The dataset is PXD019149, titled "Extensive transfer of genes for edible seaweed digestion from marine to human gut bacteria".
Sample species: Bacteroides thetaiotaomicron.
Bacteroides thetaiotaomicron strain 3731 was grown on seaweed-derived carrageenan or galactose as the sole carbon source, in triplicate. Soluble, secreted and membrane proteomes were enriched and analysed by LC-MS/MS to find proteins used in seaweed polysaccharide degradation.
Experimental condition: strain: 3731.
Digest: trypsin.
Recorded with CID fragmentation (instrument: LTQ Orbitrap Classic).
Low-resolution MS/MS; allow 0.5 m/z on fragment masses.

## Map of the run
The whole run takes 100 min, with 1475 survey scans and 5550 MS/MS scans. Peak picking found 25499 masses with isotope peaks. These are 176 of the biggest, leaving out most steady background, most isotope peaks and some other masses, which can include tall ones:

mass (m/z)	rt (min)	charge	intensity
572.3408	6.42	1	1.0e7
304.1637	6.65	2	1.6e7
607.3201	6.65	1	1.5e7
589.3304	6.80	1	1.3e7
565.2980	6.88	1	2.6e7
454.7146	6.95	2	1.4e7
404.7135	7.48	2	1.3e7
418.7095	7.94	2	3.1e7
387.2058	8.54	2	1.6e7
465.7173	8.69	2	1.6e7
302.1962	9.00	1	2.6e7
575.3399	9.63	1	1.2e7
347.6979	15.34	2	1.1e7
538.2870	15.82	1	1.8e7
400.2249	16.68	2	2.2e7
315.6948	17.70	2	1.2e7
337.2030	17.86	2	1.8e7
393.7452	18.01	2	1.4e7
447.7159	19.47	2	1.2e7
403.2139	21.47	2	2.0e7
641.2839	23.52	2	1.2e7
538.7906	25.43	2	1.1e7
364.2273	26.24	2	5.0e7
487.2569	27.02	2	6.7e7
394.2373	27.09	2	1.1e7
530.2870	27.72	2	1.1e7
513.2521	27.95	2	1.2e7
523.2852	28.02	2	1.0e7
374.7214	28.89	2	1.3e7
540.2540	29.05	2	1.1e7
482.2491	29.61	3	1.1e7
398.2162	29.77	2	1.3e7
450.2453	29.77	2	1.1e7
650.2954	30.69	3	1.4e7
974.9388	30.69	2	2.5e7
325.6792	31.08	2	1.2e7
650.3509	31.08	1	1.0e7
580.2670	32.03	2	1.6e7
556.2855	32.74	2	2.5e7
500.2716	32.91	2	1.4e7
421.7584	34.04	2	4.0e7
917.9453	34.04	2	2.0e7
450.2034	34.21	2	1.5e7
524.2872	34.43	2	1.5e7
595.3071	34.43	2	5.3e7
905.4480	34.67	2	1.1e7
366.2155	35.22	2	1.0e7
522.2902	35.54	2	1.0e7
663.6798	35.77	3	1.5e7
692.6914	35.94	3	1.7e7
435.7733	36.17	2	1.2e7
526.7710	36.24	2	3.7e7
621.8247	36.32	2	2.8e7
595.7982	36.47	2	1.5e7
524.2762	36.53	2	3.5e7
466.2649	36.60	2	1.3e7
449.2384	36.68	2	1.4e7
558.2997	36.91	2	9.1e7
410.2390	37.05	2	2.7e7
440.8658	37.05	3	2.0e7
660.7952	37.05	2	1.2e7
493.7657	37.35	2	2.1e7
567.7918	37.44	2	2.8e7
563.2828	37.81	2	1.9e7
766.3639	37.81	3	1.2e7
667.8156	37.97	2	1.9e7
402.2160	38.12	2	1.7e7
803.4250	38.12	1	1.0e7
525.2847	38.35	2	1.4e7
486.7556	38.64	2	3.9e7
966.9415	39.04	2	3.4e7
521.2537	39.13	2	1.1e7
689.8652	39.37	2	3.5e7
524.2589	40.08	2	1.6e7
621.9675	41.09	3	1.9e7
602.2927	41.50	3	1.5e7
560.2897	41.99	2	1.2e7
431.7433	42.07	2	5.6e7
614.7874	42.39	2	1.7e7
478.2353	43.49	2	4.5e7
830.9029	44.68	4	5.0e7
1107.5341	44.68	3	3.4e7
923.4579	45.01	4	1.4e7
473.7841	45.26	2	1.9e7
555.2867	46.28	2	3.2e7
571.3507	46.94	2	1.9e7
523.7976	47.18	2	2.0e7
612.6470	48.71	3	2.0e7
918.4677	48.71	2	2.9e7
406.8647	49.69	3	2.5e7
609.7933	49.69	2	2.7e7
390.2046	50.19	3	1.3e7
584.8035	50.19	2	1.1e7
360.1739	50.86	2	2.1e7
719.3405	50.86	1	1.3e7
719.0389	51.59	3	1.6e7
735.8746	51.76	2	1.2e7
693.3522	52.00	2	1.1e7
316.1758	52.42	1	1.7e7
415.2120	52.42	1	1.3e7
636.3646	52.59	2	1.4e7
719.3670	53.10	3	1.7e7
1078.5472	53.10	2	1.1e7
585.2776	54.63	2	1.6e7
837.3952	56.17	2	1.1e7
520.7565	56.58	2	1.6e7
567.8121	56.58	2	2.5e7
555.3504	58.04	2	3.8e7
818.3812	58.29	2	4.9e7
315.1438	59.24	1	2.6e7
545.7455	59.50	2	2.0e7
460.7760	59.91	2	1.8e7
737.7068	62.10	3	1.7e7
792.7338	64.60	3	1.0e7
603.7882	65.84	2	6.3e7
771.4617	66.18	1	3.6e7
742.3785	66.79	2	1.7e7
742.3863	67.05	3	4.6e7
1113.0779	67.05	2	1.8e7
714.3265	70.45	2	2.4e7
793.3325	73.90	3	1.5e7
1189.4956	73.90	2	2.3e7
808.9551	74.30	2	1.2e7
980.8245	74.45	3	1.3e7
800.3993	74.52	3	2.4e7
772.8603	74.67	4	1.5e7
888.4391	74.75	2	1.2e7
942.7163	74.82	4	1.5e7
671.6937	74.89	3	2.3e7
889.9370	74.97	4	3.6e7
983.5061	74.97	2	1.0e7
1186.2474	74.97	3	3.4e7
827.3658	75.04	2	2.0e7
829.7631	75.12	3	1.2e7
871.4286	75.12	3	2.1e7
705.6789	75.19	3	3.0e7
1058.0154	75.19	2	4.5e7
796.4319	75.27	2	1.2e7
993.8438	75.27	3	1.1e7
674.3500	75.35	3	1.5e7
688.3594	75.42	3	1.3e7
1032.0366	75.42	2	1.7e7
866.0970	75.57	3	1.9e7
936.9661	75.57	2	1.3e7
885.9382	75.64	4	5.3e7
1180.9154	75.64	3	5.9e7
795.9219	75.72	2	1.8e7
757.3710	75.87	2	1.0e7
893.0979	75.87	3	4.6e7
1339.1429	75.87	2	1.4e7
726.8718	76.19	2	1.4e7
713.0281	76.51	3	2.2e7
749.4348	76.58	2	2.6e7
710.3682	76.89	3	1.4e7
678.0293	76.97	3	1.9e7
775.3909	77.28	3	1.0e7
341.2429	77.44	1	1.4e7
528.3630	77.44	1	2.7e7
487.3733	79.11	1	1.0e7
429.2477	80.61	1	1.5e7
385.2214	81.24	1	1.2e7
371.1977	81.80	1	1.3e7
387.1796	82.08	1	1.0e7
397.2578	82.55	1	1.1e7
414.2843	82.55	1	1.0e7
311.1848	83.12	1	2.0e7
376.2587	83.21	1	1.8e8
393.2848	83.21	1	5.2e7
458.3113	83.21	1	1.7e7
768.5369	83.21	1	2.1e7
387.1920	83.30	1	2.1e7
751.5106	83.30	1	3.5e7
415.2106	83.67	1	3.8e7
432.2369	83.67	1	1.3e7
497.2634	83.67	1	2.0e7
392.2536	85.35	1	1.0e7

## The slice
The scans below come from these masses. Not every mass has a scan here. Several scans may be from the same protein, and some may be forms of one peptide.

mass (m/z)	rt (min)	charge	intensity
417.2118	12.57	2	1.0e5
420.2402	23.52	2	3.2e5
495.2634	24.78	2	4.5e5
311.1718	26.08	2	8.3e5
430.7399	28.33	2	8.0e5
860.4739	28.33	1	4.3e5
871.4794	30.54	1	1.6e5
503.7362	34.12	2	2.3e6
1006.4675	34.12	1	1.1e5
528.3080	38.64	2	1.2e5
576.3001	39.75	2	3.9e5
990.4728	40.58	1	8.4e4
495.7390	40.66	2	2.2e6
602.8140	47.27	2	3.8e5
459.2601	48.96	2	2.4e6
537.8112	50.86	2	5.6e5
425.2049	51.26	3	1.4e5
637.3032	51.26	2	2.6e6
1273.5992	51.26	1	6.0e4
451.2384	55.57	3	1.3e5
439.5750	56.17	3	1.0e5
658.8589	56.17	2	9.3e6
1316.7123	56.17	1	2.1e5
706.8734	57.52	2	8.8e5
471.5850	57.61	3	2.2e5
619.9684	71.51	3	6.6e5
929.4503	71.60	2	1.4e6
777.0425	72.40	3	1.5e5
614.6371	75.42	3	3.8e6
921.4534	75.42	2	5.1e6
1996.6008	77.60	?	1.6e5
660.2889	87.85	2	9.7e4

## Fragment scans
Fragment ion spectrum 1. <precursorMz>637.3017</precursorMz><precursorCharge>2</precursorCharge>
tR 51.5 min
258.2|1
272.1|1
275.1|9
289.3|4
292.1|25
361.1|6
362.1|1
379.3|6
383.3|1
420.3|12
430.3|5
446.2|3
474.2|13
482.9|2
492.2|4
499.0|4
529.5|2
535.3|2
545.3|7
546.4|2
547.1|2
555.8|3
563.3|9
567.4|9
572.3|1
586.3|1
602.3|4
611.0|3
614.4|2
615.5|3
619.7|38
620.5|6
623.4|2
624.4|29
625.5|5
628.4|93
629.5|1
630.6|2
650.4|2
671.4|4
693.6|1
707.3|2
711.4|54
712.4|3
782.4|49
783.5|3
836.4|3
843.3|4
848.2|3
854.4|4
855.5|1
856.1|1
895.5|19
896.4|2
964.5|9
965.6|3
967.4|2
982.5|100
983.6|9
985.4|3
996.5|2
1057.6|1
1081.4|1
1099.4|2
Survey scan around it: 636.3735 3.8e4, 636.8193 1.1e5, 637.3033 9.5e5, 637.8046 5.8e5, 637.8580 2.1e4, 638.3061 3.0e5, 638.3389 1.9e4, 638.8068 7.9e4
Ranked matches:
1) YQSLASGFMNR - 99%
Peak annotations:
982.5  y(9)
628.4  precursor-H2O^2
711.4  y(6)
782.4  y(7)
624.4  y(5)
292.1  b(2)
895.5  y(8)
474.2  b(4)-H2O
420.3  y(3)
964.5  y(9)-H2O
567.4  y(4)
983.6  y(9) 13C
275.1  b(2)-NH3
563.3  b(5)
545.3  b(5)-H2O
379.3  b(3)
625.5  y(5) 13C
289.3  y(2)
854.4  b(8)
985.4  b(9)
836.4  b(8)-H2O
555.8  y(10)^2
712.4  y(6) 13C
783.5  y(7) 13C
707.3  b(7)
967.4  b(9)-H2O
896.4  y(8) 13C
650.4  b(6)
855.5  b(8) 13C

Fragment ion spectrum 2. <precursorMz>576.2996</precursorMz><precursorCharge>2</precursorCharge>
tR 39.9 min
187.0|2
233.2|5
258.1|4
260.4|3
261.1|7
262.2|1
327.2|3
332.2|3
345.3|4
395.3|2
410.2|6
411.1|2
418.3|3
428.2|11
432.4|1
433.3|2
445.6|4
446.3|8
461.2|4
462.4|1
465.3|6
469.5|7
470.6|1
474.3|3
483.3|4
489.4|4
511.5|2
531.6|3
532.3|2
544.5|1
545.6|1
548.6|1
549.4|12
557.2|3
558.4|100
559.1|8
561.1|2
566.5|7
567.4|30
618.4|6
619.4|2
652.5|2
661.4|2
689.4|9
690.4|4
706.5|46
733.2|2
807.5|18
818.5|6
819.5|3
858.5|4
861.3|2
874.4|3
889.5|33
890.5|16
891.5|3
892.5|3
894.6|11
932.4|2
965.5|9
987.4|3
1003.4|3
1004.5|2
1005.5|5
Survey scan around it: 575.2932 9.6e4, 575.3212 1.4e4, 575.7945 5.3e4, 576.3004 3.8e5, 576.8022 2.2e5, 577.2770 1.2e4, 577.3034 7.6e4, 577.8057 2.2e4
Ranked matches:
1) ADASTPYSVIK - 99%
Peak annotations:
706.5  y(6)
567.4  precursor-H2O^2
807.5  y(7)
894.6  y(8)
428.2  b(5)-H2O
965.5  y(9)
689.4  y(6)-NH3
446.3  y(4)
1005.5  b(10)
483.3  y(9)^2
258.1  b(3)
690.4  y(6)-NH3 13C
345.3  b(4)
327.2  b(4)-H2O
987.4  b(10)-H2O
874.4  b(9)-H2O

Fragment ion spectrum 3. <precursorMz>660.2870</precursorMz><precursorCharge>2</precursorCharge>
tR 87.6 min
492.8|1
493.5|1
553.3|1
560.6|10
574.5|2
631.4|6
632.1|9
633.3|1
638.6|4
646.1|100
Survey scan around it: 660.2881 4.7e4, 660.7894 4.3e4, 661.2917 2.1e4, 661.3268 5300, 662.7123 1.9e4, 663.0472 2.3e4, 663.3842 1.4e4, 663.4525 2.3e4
Ranked matches: no peptide assigned

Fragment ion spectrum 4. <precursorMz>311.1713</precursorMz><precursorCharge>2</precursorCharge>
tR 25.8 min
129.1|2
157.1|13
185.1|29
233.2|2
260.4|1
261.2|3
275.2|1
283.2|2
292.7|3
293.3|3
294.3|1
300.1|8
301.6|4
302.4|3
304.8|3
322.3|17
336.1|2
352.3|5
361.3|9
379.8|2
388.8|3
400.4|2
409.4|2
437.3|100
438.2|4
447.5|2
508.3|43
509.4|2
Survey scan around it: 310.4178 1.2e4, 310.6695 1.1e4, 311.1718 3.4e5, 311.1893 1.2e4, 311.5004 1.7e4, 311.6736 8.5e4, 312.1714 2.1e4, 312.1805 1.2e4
Ranked matches: unassigned

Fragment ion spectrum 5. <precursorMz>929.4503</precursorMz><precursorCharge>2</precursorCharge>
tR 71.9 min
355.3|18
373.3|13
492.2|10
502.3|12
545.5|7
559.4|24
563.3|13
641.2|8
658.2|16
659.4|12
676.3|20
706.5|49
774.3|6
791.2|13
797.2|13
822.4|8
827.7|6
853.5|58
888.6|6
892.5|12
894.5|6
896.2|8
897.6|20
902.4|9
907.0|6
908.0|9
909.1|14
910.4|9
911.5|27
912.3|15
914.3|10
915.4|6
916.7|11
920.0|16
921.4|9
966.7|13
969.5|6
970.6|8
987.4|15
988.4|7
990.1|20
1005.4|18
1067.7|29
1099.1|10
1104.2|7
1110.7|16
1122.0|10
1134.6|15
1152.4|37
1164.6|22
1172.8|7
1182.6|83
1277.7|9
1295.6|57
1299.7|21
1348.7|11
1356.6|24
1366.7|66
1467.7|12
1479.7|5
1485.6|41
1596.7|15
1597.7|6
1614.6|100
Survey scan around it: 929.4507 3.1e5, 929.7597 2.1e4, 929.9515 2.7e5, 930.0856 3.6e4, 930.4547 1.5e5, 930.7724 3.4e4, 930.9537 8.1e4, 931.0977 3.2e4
Ranked matches:
1) TYNIALDTLM(+15.99)FGEEPK - 99%
Peak annotations:
1614.6  b(14)
1182.6  y(10)
1366.7  y(12)
853.5  y(7)
1295.6  y(11)
706.5  y(6)
1485.6  b(13)
1152.4  b(10)
1067.7  y(9)
1356.6  b(12)
559.4  y(5)
1299.7  b(11)
676.3  b(6)
1005.4  b(9)
355.3  y(3)-H2O
658.2  b(6)-H2O
987.4  b(9)-H2O
1596.7  b(14)-H2O
1134.6  b(10)-H2O
373.3  y(3)
966.7  y(8)
563.3  b(5)
791.2  b(7)
892.5  b(8)
502.3  y(4)
1467.7  b(13)-H2O
1348.7  y(12)-H2O
492.2  b(4)
1277.7  y(11)-H2O
774.3  b(7)-NH3
1479.7  y(13)

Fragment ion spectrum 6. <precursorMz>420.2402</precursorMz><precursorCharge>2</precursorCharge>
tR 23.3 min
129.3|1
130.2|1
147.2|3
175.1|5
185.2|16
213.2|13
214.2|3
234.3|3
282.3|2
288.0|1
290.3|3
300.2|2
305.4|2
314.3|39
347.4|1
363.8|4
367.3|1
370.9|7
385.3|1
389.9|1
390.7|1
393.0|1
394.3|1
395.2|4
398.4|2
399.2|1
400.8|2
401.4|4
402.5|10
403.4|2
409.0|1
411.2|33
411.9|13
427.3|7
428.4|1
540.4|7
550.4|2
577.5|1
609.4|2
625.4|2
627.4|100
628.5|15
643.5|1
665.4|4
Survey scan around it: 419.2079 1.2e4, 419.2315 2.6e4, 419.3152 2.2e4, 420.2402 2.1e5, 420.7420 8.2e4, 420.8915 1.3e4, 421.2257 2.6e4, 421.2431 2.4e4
Ranked matches:
1) VISIHDR - 99%
Peak annotations:
627.4  y(5)
314.3  y(5)^2
411.2  precursor-H2O^2
185.2  a(2)
628.5  y(5) 13C
213.2  b(2)
370.9  y(6)^2
540.4  y(4)
427.3  y(3)
175.1  y(1)
665.4  b(6)
290.3  y(2)
300.2  b(3)
550.4  b(5)
428.4  y(3) 13C

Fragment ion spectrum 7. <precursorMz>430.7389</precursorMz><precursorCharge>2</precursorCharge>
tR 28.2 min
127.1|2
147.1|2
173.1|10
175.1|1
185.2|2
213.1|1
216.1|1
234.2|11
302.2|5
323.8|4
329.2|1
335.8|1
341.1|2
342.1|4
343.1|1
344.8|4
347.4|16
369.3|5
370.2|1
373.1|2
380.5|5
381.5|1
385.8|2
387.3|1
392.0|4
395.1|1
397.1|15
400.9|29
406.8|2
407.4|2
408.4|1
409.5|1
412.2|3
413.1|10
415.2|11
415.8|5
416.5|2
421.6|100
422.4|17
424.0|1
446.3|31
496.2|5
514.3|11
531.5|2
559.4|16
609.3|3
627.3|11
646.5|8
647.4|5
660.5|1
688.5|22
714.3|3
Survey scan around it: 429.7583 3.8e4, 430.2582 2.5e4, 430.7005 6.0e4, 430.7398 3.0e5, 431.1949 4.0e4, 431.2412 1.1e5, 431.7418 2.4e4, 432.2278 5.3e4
Ranked matches:
1) GDEIVISK - 99%
Peak annotations:
421.6  precursor-H2O^2
446.3  y(4)
688.5  y(6)
559.4  y(5)
347.4  y(3)
234.2  y(2)
514.3  b(5)
627.3  b(6)
415.2  b(4)
173.1  b(2)
496.2  b(5)-H2O
302.2  b(3)
344.8  y(6)^2
714.3  b(7)
609.3  b(6)-H2O

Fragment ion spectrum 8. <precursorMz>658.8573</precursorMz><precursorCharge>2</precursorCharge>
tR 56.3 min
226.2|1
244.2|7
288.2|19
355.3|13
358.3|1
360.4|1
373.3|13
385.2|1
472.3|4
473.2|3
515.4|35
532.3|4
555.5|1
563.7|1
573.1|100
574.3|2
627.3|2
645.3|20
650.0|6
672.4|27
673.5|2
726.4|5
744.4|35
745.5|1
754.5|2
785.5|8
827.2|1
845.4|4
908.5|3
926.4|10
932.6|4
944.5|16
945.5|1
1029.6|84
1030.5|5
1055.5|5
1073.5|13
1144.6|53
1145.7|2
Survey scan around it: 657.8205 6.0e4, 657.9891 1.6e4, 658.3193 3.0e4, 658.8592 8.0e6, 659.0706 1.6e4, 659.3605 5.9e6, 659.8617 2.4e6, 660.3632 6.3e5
Ranked matches:
1) TADPFIVTVEPK - 99%
Peak annotations:
573.1  y(10)^2
1029.6  y(9)
1144.6  y(10)
744.4  b(7)
515.4  y(9)^2
672.4  y(6)
645.3  b(6)
288.2  b(3)
944.5  b(9)
1073.5  b(10)
373.3  y(3)
355.3  y(3)-H2O
926.4  b(9)-H2O
785.5  y(7)
244.2  y(2)
650.0  precursor-H2O^2
1055.5  b(10)-H2O
1030.5  y(9) 13C
726.4  b(7)-H2O
472.3  y(4)
932.6  y(8)
532.3  b(5)
845.4  b(8)
1145.7  y(10) 13C
627.3  b(6)-H2O
673.5  y(6) 13C
745.5  b(7) 13C
945.5  b(9) 13C
226.2  y(2)-H2O
385.2  b(4)

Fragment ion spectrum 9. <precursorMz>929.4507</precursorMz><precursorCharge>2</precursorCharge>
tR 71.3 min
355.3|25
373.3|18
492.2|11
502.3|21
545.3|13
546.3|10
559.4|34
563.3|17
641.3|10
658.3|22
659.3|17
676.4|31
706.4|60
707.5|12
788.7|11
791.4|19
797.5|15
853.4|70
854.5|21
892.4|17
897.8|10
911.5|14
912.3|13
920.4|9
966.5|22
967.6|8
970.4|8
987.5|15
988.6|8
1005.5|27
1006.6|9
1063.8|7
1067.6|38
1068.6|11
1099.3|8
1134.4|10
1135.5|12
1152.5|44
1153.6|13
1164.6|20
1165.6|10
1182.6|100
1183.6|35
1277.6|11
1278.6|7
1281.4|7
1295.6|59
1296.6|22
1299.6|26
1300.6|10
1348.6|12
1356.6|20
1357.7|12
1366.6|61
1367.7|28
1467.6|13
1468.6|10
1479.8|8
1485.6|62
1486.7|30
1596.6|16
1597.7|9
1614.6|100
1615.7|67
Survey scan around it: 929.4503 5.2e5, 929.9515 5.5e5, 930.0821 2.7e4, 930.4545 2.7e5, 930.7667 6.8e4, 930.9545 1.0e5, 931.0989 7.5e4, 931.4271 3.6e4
The same precursor as scan 5. Recurring here: scan 5's y(6), y(7), y(8), y(9), y(10), y(11), y(12) and y(13).
Ranked matches:
1) TYNIALDTLM(+15.99)FGEEPK - 99%
Peak annotations:
1614.6  b(14)
1182.6  y(10)
853.4  y(7)
1615.7  b(14) 13C
1485.6  b(13)
1366.6  y(12)
706.4  y(6)
1295.6  y(11)
1152.5  b(10)
1067.6  y(9)
1183.6  y(10) 13C
559.4  y(5)
676.4  b(6)
1486.7  b(13) 13C
1367.7  y(12) 13C
1005.5  b(9)
1299.6  b(11)
355.3  y(3)-H2O
658.3  b(6)-H2O
1296.6  y(11) 13C
966.5  y(8)
502.3  y(4)
854.5  y(7) 13C
1356.6  b(12)
1164.6  y(10)-H2O
791.4  b(7)
373.3  y(3)
892.4  b(8)
563.3  b(5)
1596.6  b(14)-H2O
797.5  y(14)^2
987.5  b(9)-H2O
545.3  b(5)-H2O
1467.6  b(13)-H2O
1153.6  b(10) 13C
1135.5  b(10)-NH3
707.5  y(6) 13C
1348.6  y(12)-H2O
1357.7  b(12) 13C
1277.6  y(11)-H2O
492.2  b(4)
1068.6  y(9) 13C
1300.6  b(11) 13C
1134.4  b(10)-H2O
1165.6  y(10)-H2O 13C
920.4  precursor-H2O^2
1006.6  b(9) 13C
988.6  b(9)-H2O 13C
1479.8  y(13)
967.6  y(8) 13C
1281.4  b(11)-H2O

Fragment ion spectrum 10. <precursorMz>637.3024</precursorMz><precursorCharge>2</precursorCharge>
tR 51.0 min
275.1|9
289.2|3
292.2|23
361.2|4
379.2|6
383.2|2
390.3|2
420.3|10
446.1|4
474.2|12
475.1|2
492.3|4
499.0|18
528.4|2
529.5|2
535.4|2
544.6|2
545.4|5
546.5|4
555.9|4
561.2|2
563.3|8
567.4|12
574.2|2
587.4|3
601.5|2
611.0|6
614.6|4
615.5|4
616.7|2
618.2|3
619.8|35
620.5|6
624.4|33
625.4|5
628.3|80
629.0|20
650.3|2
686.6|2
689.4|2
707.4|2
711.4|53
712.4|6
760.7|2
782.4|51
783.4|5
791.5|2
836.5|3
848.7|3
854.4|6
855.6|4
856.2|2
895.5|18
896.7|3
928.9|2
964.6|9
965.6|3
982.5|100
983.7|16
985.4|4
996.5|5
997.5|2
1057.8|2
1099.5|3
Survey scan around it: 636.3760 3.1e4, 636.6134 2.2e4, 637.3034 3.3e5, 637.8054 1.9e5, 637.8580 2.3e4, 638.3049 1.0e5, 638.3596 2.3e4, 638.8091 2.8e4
The same precursor as scan 1. Shared peaks include scan 1's y(3), y(4), y(5), y(6), y(7), y(8), y(9) and y(10)^2.
Ranked matches:
1) YQSLASGFMNR - 99%
Peak annotations:
982.5  y(9)
628.3  precursor-H2O^2
711.4  y(6)
782.4  y(7)
624.4  y(5)
292.2  b(2)
895.5  y(8)
983.7  y(9) 13C
474.2  b(4)-H2O
567.4  y(4)
420.3  y(3)
964.6  y(9)-H2O
275.1  b(2)-NH3
563.3  b(5)
712.4  y(6) 13C
854.4  b(8)
379.2  b(3)
545.4  b(5)-H2O
625.4  y(5) 13C
783.4  y(7) 13C
492.3  b(4)
555.9  y(10)^2
361.2  b(3)-H2O
985.4  b(9)
965.6  y(9)-H2O 13C
289.2  y(2)
836.5  b(8)-H2O
896.7  y(8) 13C
1099.5  b(10)
650.3  b(6)
689.4  b(7)-H2O
707.4  b(7)
475.1  b(4)-H2O 13C

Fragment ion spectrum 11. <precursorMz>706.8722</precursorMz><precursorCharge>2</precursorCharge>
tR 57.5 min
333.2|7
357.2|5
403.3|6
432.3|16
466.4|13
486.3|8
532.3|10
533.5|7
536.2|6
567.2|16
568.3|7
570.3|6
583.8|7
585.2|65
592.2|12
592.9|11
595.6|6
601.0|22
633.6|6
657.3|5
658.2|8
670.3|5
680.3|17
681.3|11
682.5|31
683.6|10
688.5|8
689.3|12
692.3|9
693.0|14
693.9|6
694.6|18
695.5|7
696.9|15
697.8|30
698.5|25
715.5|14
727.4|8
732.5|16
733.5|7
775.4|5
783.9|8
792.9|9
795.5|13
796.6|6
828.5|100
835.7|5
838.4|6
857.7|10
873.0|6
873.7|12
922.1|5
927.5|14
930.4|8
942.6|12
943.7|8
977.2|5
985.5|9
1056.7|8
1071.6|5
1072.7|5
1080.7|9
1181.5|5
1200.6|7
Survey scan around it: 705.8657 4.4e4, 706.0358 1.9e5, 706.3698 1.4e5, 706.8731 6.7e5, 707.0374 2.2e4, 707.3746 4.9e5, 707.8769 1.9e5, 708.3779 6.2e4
Ranked matches:
1) DIQEVLPADVTGR - 99%
Peak annotations:
828.5  y(8)
585.2  b(5)
697.8  precursor-H2O^2
432.3  y(4)
927.5  y(9)
715.5  y(7)
795.5  b(7)
1080.7  b(10)
486.3  b(4)
1056.7  y(10)
333.2  y(3)
796.6  b(7) 13C
357.2  b(3)

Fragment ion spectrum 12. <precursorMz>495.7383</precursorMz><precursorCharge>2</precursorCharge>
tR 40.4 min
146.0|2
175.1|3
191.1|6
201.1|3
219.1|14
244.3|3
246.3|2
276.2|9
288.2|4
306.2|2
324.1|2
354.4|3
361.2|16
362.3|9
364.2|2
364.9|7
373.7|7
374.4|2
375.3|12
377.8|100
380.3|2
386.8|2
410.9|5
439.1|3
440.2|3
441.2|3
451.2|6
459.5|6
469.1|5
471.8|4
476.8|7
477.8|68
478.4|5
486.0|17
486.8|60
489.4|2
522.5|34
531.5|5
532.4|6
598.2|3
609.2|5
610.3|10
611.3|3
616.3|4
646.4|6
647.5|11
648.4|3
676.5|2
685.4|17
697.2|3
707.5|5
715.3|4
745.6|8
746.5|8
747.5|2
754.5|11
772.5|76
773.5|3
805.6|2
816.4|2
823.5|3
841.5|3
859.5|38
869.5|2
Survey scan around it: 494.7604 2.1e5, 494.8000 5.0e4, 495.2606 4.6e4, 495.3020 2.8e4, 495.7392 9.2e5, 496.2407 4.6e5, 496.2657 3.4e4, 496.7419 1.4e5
Ranked matches:
1) MSSYFVTR - 99%
Peak annotations:
377.8  y(6)-H2O^2
772.5  y(6)
486.8  precursor-H2O^2
859.5  y(7)
522.5  y(4)
685.4  y(5)
219.1  b(2)
375.3  y(3)
754.5  y(6)-H2O
276.2  y(2)
191.1  a(2)
451.2  b(4)-H2O
715.3  b(6)
288.2  b(3)-H2O
616.3  b(5)
841.5  y(7)-H2O
598.2  b(5)-H2O
201.1  b(2)-H2O
773.5  y(6) 13C
175.1  y(1)
306.2  b(3)
816.4  b(7)

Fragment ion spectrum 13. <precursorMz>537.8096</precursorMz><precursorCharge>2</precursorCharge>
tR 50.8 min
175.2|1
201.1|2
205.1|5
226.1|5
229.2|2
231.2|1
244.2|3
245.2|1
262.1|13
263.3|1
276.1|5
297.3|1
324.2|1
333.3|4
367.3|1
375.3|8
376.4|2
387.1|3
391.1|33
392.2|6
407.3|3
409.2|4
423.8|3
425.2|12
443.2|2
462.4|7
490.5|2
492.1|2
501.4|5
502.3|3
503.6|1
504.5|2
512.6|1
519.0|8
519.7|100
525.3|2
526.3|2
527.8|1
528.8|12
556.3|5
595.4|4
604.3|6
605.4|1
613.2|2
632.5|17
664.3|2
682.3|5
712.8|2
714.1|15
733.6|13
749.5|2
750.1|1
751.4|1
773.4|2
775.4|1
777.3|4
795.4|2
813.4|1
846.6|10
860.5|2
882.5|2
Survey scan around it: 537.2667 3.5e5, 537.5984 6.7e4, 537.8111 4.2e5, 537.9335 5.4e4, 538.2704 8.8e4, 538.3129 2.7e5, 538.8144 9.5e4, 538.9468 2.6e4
Ranked matches:
1) EVLTLGSISR - 99%
Peak annotations:
519.7  y(5)
632.5  y(6)
262.1  y(2)
733.6  y(7)
528.8  precursor-H2O^2
425.2  b(4)-H2O
846.6  y(8)
375.3  y(3)
462.4  y(4)
556.3  b(5)
501.4  y(5)-H2O
595.4  b(6)-H2O
244.2  y(2)-H2O
423.8  y(8)^2
376.4  y(3) 13C
882.5  b(9)-H2O
229.2  b(2)

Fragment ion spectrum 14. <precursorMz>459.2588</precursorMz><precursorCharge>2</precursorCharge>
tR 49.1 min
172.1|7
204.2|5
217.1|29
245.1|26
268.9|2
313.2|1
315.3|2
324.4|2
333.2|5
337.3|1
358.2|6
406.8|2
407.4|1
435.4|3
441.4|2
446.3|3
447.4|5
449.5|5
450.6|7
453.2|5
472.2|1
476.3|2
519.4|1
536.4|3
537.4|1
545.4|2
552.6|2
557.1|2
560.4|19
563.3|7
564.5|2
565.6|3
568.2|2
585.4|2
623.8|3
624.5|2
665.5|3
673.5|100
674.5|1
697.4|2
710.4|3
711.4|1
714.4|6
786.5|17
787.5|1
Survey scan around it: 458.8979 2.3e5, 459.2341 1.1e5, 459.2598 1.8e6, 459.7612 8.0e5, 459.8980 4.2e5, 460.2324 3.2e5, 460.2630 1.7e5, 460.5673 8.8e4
Ranked matches:
1) MLINIEGK - 99%
Peak annotations:
673.5  y(6)
217.1  a(2)
245.1  b(2)
560.4  y(5)
786.5  y(7)
358.2  b(3)
714.4  b(6)
333.2  y(3)
204.2  y(2)
446.3  y(4)
697.4  b(6)-NH3
585.4  b(5)
674.5  y(6) 13C
787.5  y(7) 13C

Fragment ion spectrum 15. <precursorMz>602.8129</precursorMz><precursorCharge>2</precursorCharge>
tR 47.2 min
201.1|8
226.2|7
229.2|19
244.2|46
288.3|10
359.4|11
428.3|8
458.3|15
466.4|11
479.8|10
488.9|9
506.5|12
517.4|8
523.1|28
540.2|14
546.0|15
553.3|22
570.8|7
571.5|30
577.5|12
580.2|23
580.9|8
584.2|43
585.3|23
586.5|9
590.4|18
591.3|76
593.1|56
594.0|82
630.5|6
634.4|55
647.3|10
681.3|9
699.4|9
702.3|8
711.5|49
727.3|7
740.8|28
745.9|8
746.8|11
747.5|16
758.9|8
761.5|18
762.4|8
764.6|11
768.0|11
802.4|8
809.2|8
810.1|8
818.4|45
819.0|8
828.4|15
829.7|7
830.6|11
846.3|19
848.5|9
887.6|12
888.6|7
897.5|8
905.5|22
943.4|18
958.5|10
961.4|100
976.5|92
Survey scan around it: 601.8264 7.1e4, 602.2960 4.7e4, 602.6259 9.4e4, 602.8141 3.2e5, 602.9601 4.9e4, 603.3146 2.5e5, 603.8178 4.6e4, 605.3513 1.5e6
Ranked matches:
1) VEAGTLGAFDPK - 99%
Peak annotations:
961.4  b(10)
976.5  y(10)
594.0  precursor-H2O^2
634.4  y(6)
244.2  y(2)
571.5  b(6)
553.3  b(6)-H2O or y(11)^2
905.5  y(9)
846.3  b(9)
229.2  b(2)
943.4  b(10)-H2O
747.5  y(7)
458.3  b(5)
828.4  b(9)-H2O
577.5  y(5)
506.5  y(4)
359.4  y(3)
699.4  b(8)
848.5  y(8)
488.9  y(10)^2
201.1  a(2)
226.2  y(2)-H2O

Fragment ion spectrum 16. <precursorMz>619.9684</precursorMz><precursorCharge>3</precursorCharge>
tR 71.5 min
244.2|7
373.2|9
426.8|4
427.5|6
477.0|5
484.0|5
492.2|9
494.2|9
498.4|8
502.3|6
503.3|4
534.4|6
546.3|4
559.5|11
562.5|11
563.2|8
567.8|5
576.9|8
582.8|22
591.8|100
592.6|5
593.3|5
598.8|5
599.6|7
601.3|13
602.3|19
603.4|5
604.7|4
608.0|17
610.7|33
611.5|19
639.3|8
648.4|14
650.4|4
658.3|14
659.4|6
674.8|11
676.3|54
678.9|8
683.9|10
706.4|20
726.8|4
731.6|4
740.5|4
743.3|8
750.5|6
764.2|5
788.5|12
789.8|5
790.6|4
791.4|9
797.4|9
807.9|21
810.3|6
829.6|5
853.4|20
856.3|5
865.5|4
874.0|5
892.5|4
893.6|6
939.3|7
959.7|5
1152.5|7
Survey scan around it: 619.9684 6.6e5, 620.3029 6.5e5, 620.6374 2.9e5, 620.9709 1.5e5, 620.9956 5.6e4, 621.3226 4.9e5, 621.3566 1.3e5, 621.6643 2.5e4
Same neutral mass as scan 5, in a different charge state and at about the same time. Shared peaks include scan 5's b(7), b(8), b(10), y(3), y(4), y(5), y(6) and y(7).
Ranked matches:
1) TYNIALDTLM(+15.99)FGEEPK - 99%
Peak annotations:
591.8  y(10)^2
676.3  b(6)
582.8  y(10)-H2O^2
807.9  b(14)^2
853.4  y(7)
706.4  y(6)
648.4  y(11)^2 or a(6)
658.3  b(6)-H2O
788.5  y(14)-H2O^2
674.8  y(12)-H2O^2
559.5  y(5)
683.9  y(12)^2
791.4  b(7)
494.2  b(9)-H2O^2
373.2  y(3)
492.2  b(4)
797.4  y(14)^2
576.9  b(10)^2
743.3  b(13)^2
678.9  b(12)^2
563.2  b(5)
244.2  y(2)
1152.5  b(10)
502.3  y(4)
534.4  y(9)^2
567.8  b(10)-H2O^2
740.5  y(13)^2
546.3  b(5)-NH3
892.5  b(8)
650.4  b(11)^2

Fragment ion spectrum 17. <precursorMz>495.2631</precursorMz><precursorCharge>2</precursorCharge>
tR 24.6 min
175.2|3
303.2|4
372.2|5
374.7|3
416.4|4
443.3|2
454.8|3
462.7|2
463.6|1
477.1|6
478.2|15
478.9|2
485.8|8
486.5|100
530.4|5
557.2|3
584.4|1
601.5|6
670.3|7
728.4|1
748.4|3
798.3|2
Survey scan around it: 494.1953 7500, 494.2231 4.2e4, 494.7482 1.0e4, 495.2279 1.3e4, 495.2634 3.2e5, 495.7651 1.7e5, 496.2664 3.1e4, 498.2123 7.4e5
Ranked matches:
1) QLM(+15.99)ANLQR - 99%
Peak annotations:
486.5  precursor-H2O^2
670.3  b(6)-NH3
601.5  y(5)
372.2  b(3)-NH3
530.4  y(4)
416.4  y(3)
303.2  y(2)
748.4  y(6)
175.2  y(1)
557.2  b(5)-NH3
374.7  y(6)^2
443.3  b(4)-NH3
584.4  y(5)-NH3

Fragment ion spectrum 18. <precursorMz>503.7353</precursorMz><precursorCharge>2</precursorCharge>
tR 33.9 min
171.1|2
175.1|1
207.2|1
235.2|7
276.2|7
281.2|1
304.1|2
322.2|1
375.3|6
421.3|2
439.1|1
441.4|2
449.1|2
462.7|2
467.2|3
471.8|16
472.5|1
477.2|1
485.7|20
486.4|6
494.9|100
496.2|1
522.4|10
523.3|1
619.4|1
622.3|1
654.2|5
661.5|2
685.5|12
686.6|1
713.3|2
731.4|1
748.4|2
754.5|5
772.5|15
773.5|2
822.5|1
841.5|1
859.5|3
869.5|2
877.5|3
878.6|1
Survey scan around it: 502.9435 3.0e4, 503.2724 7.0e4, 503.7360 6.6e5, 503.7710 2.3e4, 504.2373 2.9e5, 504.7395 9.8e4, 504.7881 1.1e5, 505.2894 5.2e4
Relative to scan 12, the neutral mass is about 15.99 Da heavier. Shared peaks include that scan's y(2), y(3), y(4), y(5), y(6) and y(7). Moved by the same mass: that scan's b(2) to 235.2, b(6) to 731.4.
Ranked matches:
1) M(+15.99)SSYFVTR - 99%
Peak annotations:
494.9  precursor-H2O^2
772.5  y(6)
685.5  y(5)
522.4  y(4)
276.2  y(2)
235.2  b(2)
375.3  y(3)
754.5  y(6)-H2O
859.5  y(7)
467.2  b(4)-H2O
773.5  y(6) 13C
421.3  y(7)-H2O^2
523.3  y(4) 13C
731.4  b(6)
686.6  y(5) 13C

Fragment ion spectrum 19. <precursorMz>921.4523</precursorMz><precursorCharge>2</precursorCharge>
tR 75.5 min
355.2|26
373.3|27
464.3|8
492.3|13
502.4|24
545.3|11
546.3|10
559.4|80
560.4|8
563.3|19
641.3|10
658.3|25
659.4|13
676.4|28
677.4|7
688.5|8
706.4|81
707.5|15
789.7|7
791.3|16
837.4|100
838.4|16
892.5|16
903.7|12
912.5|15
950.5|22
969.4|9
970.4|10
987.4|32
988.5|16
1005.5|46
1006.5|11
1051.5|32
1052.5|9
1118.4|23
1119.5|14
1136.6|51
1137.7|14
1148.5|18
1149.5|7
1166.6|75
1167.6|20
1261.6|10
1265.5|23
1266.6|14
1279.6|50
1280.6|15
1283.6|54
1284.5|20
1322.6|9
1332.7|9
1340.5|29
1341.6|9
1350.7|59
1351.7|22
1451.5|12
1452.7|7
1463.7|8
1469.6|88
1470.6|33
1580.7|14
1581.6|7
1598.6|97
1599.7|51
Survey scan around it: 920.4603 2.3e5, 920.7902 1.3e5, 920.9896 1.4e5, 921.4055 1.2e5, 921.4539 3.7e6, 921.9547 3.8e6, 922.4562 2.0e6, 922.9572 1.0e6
Compared with scan 16, the neutral mass is about 15.99 Da lighter. Shared peaks include that scan's b(5), b(6), b(7), b(8), y(3), y(4), y(5) and y(6). Moved by the same mass, divided by the ion's charge: scan 16's b(10) to 1136.6, y(7) to 837.4, y(14)^2 to 789.7.
Ranked matches:
1) TYNIALDTLMFGEEPK - 99%
Peak annotations:
837.4  y(7)
1598.6  b(14)
1469.6  b(13)
706.4  y(6)
559.4  y(5)
1166.6  y(10)
1350.7  y(12)
1283.6  b(11)
1136.6  b(10)
1599.7  b(14) 13C
1279.6  y(11)
1005.5  b(9)
1470.6  b(13) 13C
1051.5  y(9)
987.4  b(9)-H2O
1340.5  b(12)
676.4  b(6)
373.3  y(3)
355.2  y(3)-H2O
658.3  b(6)-H2O
502.4  y(4)
1118.4  b(10)-H2O
950.5  y(8)
1351.7  y(12) 13C
1167.6  y(10) 13C
1284.5  b(11) 13C
563.3  b(5)
1148.5  y(10)-H2O
892.5  b(8)
791.3  b(7)
838.4  y(7) 13C
1280.6  y(11) 13C
707.5  y(6) 13C
912.5  precursor-H2O^2
1580.7  b(14)-H2O
1137.7  b(10) 13C
492.3  b(4)
1006.5  b(9) 13C
545.3  b(5)-H2O
1261.6  y(11)-H2O
1332.7  y(12)-H2O
1341.6  b(12) 13C
1322.6  b(12)-H2O
1052.5  y(9) 13C
560.4  y(5) 13C
688.5  y(6)-H2O
464.3  a(4)
1463.7  y(13)
789.7  y(14)^2
677.4  b(6) 13C

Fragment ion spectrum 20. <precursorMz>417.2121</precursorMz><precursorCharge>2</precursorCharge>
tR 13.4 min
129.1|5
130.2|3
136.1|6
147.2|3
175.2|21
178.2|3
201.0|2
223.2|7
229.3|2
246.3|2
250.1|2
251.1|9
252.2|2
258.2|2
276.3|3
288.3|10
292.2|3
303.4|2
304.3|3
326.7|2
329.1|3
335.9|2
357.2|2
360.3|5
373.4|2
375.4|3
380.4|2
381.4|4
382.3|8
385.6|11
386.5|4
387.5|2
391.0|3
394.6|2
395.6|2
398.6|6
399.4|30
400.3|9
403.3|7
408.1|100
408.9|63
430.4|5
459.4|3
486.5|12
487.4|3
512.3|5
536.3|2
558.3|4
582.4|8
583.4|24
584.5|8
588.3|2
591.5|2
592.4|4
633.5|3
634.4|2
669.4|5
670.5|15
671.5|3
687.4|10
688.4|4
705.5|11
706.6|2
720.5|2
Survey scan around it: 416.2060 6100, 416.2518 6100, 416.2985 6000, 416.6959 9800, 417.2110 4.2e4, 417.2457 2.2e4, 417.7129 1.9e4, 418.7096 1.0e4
Ranked matches:
1) YSAHVEK - 90%
Peak annotations:
408.1  precursor-H2O^2
583.4  y(5)
670.5  y(6)
687.4  b(6)
251.1  b(2)
584.5  y(5) 13C
223.2  a(2)
129.1  y(1)-H2O
512.3  y(4)
669.4  b(6)-H2O
688.4  b(6) 13C
558.3  b(5)
276.3  y(2)
147.2  y(1)
671.5  y(6) 13C
304.3  b(3)-H2O
375.4  y(3)
258.2  y(2)-H2O
357.2  y(3)-H2O

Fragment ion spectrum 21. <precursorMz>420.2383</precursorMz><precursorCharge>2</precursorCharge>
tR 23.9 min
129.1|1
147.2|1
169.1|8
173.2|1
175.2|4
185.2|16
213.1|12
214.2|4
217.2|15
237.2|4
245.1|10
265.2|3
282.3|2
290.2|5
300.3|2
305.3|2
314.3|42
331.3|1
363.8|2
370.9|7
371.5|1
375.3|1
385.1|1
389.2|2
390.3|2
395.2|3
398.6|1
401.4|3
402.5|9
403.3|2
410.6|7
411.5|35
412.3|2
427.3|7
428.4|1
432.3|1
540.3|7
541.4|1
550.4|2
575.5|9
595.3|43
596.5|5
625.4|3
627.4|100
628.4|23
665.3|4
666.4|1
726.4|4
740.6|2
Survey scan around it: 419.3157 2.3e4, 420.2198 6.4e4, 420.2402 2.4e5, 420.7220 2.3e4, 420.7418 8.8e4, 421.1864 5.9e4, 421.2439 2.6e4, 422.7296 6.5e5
The same precursor as scan 6. Shared peaks include scan 6's b(6), y(1), y(2), y(3), y(4), y(5), y(5)^2 and y(6)^2.
Ranked matches:
1) VISIHDR - 99%
Peak annotations:
627.4  y(5)
314.3  y(5)^2
411.5  precursor-H2O^2
628.4  y(5) 13C
185.2  a(2)
213.1  b(2)
540.3  y(4)
427.3  y(3)
370.9  y(6)^2
290.2  y(2)
175.2  y(1)
665.3  b(6)
395.2  b(4)-H2O
300.3  b(3)
550.4  b(5)
666.4  b(6) 13C
541.4  y(4) 13C
428.4  y(3) 13C

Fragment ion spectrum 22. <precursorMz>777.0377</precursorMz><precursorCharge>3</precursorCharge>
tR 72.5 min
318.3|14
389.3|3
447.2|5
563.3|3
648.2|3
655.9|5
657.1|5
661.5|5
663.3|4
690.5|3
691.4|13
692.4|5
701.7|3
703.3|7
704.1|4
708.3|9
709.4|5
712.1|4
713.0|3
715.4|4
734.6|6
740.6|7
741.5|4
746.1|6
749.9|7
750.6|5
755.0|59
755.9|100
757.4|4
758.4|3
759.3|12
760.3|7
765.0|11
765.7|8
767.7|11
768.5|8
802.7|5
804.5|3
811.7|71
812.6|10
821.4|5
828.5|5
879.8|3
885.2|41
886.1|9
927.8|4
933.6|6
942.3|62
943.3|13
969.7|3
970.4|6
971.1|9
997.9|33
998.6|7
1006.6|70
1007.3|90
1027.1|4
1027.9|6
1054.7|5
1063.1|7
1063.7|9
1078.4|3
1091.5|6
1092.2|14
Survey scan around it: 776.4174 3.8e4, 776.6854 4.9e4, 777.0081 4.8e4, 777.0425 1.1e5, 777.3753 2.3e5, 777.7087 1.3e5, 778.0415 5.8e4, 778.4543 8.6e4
Ranked matches:
1) M(+15.99)GIENFLPVQQEVHQWSDR - 99%
Peak annotations:
811.7  y(13)^2
1006.6  y(16)^2
942.3  y(15)^2
755.0  y(12)^2
885.2  y(14)^2
318.3  b(3)
691.4  y(5)
708.3  b(6)
1063.1  y(17)^2
447.2  b(4)
709.4  b(6) 13C
692.4  y(5) 13C
828.5  y(6)
821.4  b(7)
657.1  y(10)^2
563.3  y(4)

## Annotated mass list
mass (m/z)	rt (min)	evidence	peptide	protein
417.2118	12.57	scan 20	YSAHVEK	Resolvase domain (A0A174SFW2)
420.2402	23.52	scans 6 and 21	VISIHDR	Resolvase domain (A0A174SFW2)
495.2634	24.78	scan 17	QLM(+15.99)ANLQR	Resolvase domain (A0A174SFW2)
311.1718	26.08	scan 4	no label	-
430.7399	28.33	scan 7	GDEIVISK	Resolvase domain (A0A174SFW2)
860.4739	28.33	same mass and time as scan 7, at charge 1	GDEIVISK	Resolvase domain (A0A174SFW2)
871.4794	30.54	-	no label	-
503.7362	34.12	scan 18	M(+15.99)SSYFVTR	Cupin domain-containing protein (A0A0N7IAW8)
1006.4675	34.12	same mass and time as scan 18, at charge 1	M(+15.99)SSYFVTR	Cupin domain-containing protein (A0A0N7IAW8)
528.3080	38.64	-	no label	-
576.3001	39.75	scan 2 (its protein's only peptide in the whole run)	ADASTPYSVIK	Biopolymer transporter ExbD (A0A0P0EWQ8) (rests on one peptide)
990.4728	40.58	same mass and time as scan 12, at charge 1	MSSYFVTR	Cupin domain-containing protein (A0A0N7IAW8)
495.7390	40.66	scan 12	MSSYFVTR	Cupin domain-containing protein (A0A0N7IAW8)
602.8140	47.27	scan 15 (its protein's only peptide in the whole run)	VEAGTLGAFDPK	Uncharacterized protein (A0A1H7SBX1) (rests on one peptide)
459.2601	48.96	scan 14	MLINIEGK	Cupin domain-containing protein (A0A0N7IAW8)
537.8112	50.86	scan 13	EVLTLGSISR	UpxY family transcription antiterminator (A0A943DN52)
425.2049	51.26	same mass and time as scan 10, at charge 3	YQSLASGFMNR	Cupin domain-containing protein (A0A0N7IAW8)
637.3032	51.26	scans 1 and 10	YQSLASGFMNR	Cupin domain-containing protein (A0A0N7IAW8)
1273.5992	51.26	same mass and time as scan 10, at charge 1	YQSLASGFMNR	Cupin domain-containing protein (A0A0N7IAW8)
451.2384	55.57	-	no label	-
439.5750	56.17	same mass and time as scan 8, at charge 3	TADPFIVTVEPK	Cupin domain-containing protein (A0A0N7IAW8)
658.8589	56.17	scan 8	TADPFIVTVEPK	Cupin domain-containing protein (A0A0N7IAW8)
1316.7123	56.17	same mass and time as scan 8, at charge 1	TADPFIVTVEPK	Cupin domain-containing protein (A0A0N7IAW8)
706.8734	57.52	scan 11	DIQEVLPADVTGR	UpxY family transcription antiterminator (A0A943DN52)
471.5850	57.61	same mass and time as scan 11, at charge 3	DIQEVLPADVTGR	UpxY family transcription antiterminator (A0A943DN52)
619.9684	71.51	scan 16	TYNIALDTLM(+15.99)FGEEPK	Cupin domain-containing protein (A0A0N7IAW8)
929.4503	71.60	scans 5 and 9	TYNIALDTLM(+15.99)FGEEPK	Cupin domain-containing protein (A0A0N7IAW8)
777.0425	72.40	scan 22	M(+15.99)GIENFLPVQQEVHQWSDR	UpxY family transcription antiterminator (A0A943DN52)
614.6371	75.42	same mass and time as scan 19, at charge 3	TYNIALDTLMFGEEPK	Cupin domain-containing protein (A0A0N7IAW8)
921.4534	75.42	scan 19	TYNIALDTLMFGEEPK	Cupin domain-containing protein (A0A0N7IAW8)
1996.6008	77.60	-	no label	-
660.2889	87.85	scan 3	no label	-

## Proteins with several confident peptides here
- Scans 1, 5, 8, 9, 10, 12, 14, 16, 18 and 19: 5 peptides of Cupin domain-containing protein (GAN91_19485, A0A0N7IAW8). These scans cover residues 58-81, 96-118 and 142-149 of its 184 residues.
- Scans 6, 7, 17, 20 and 21: 4 peptides of Resolvase domain (ERS852511_03830, A0A174SFW2). These scans cover residues 87-102, 127-133 and 166-172 of its 255 residues.
- Scans 11, 13 and 22: 3 peptides of UpxY family transcription antiterminator (KHY35_08170, A0A943DN52). These scans cover residues 7-19, 47-65 and 89-98 of its 190 residues.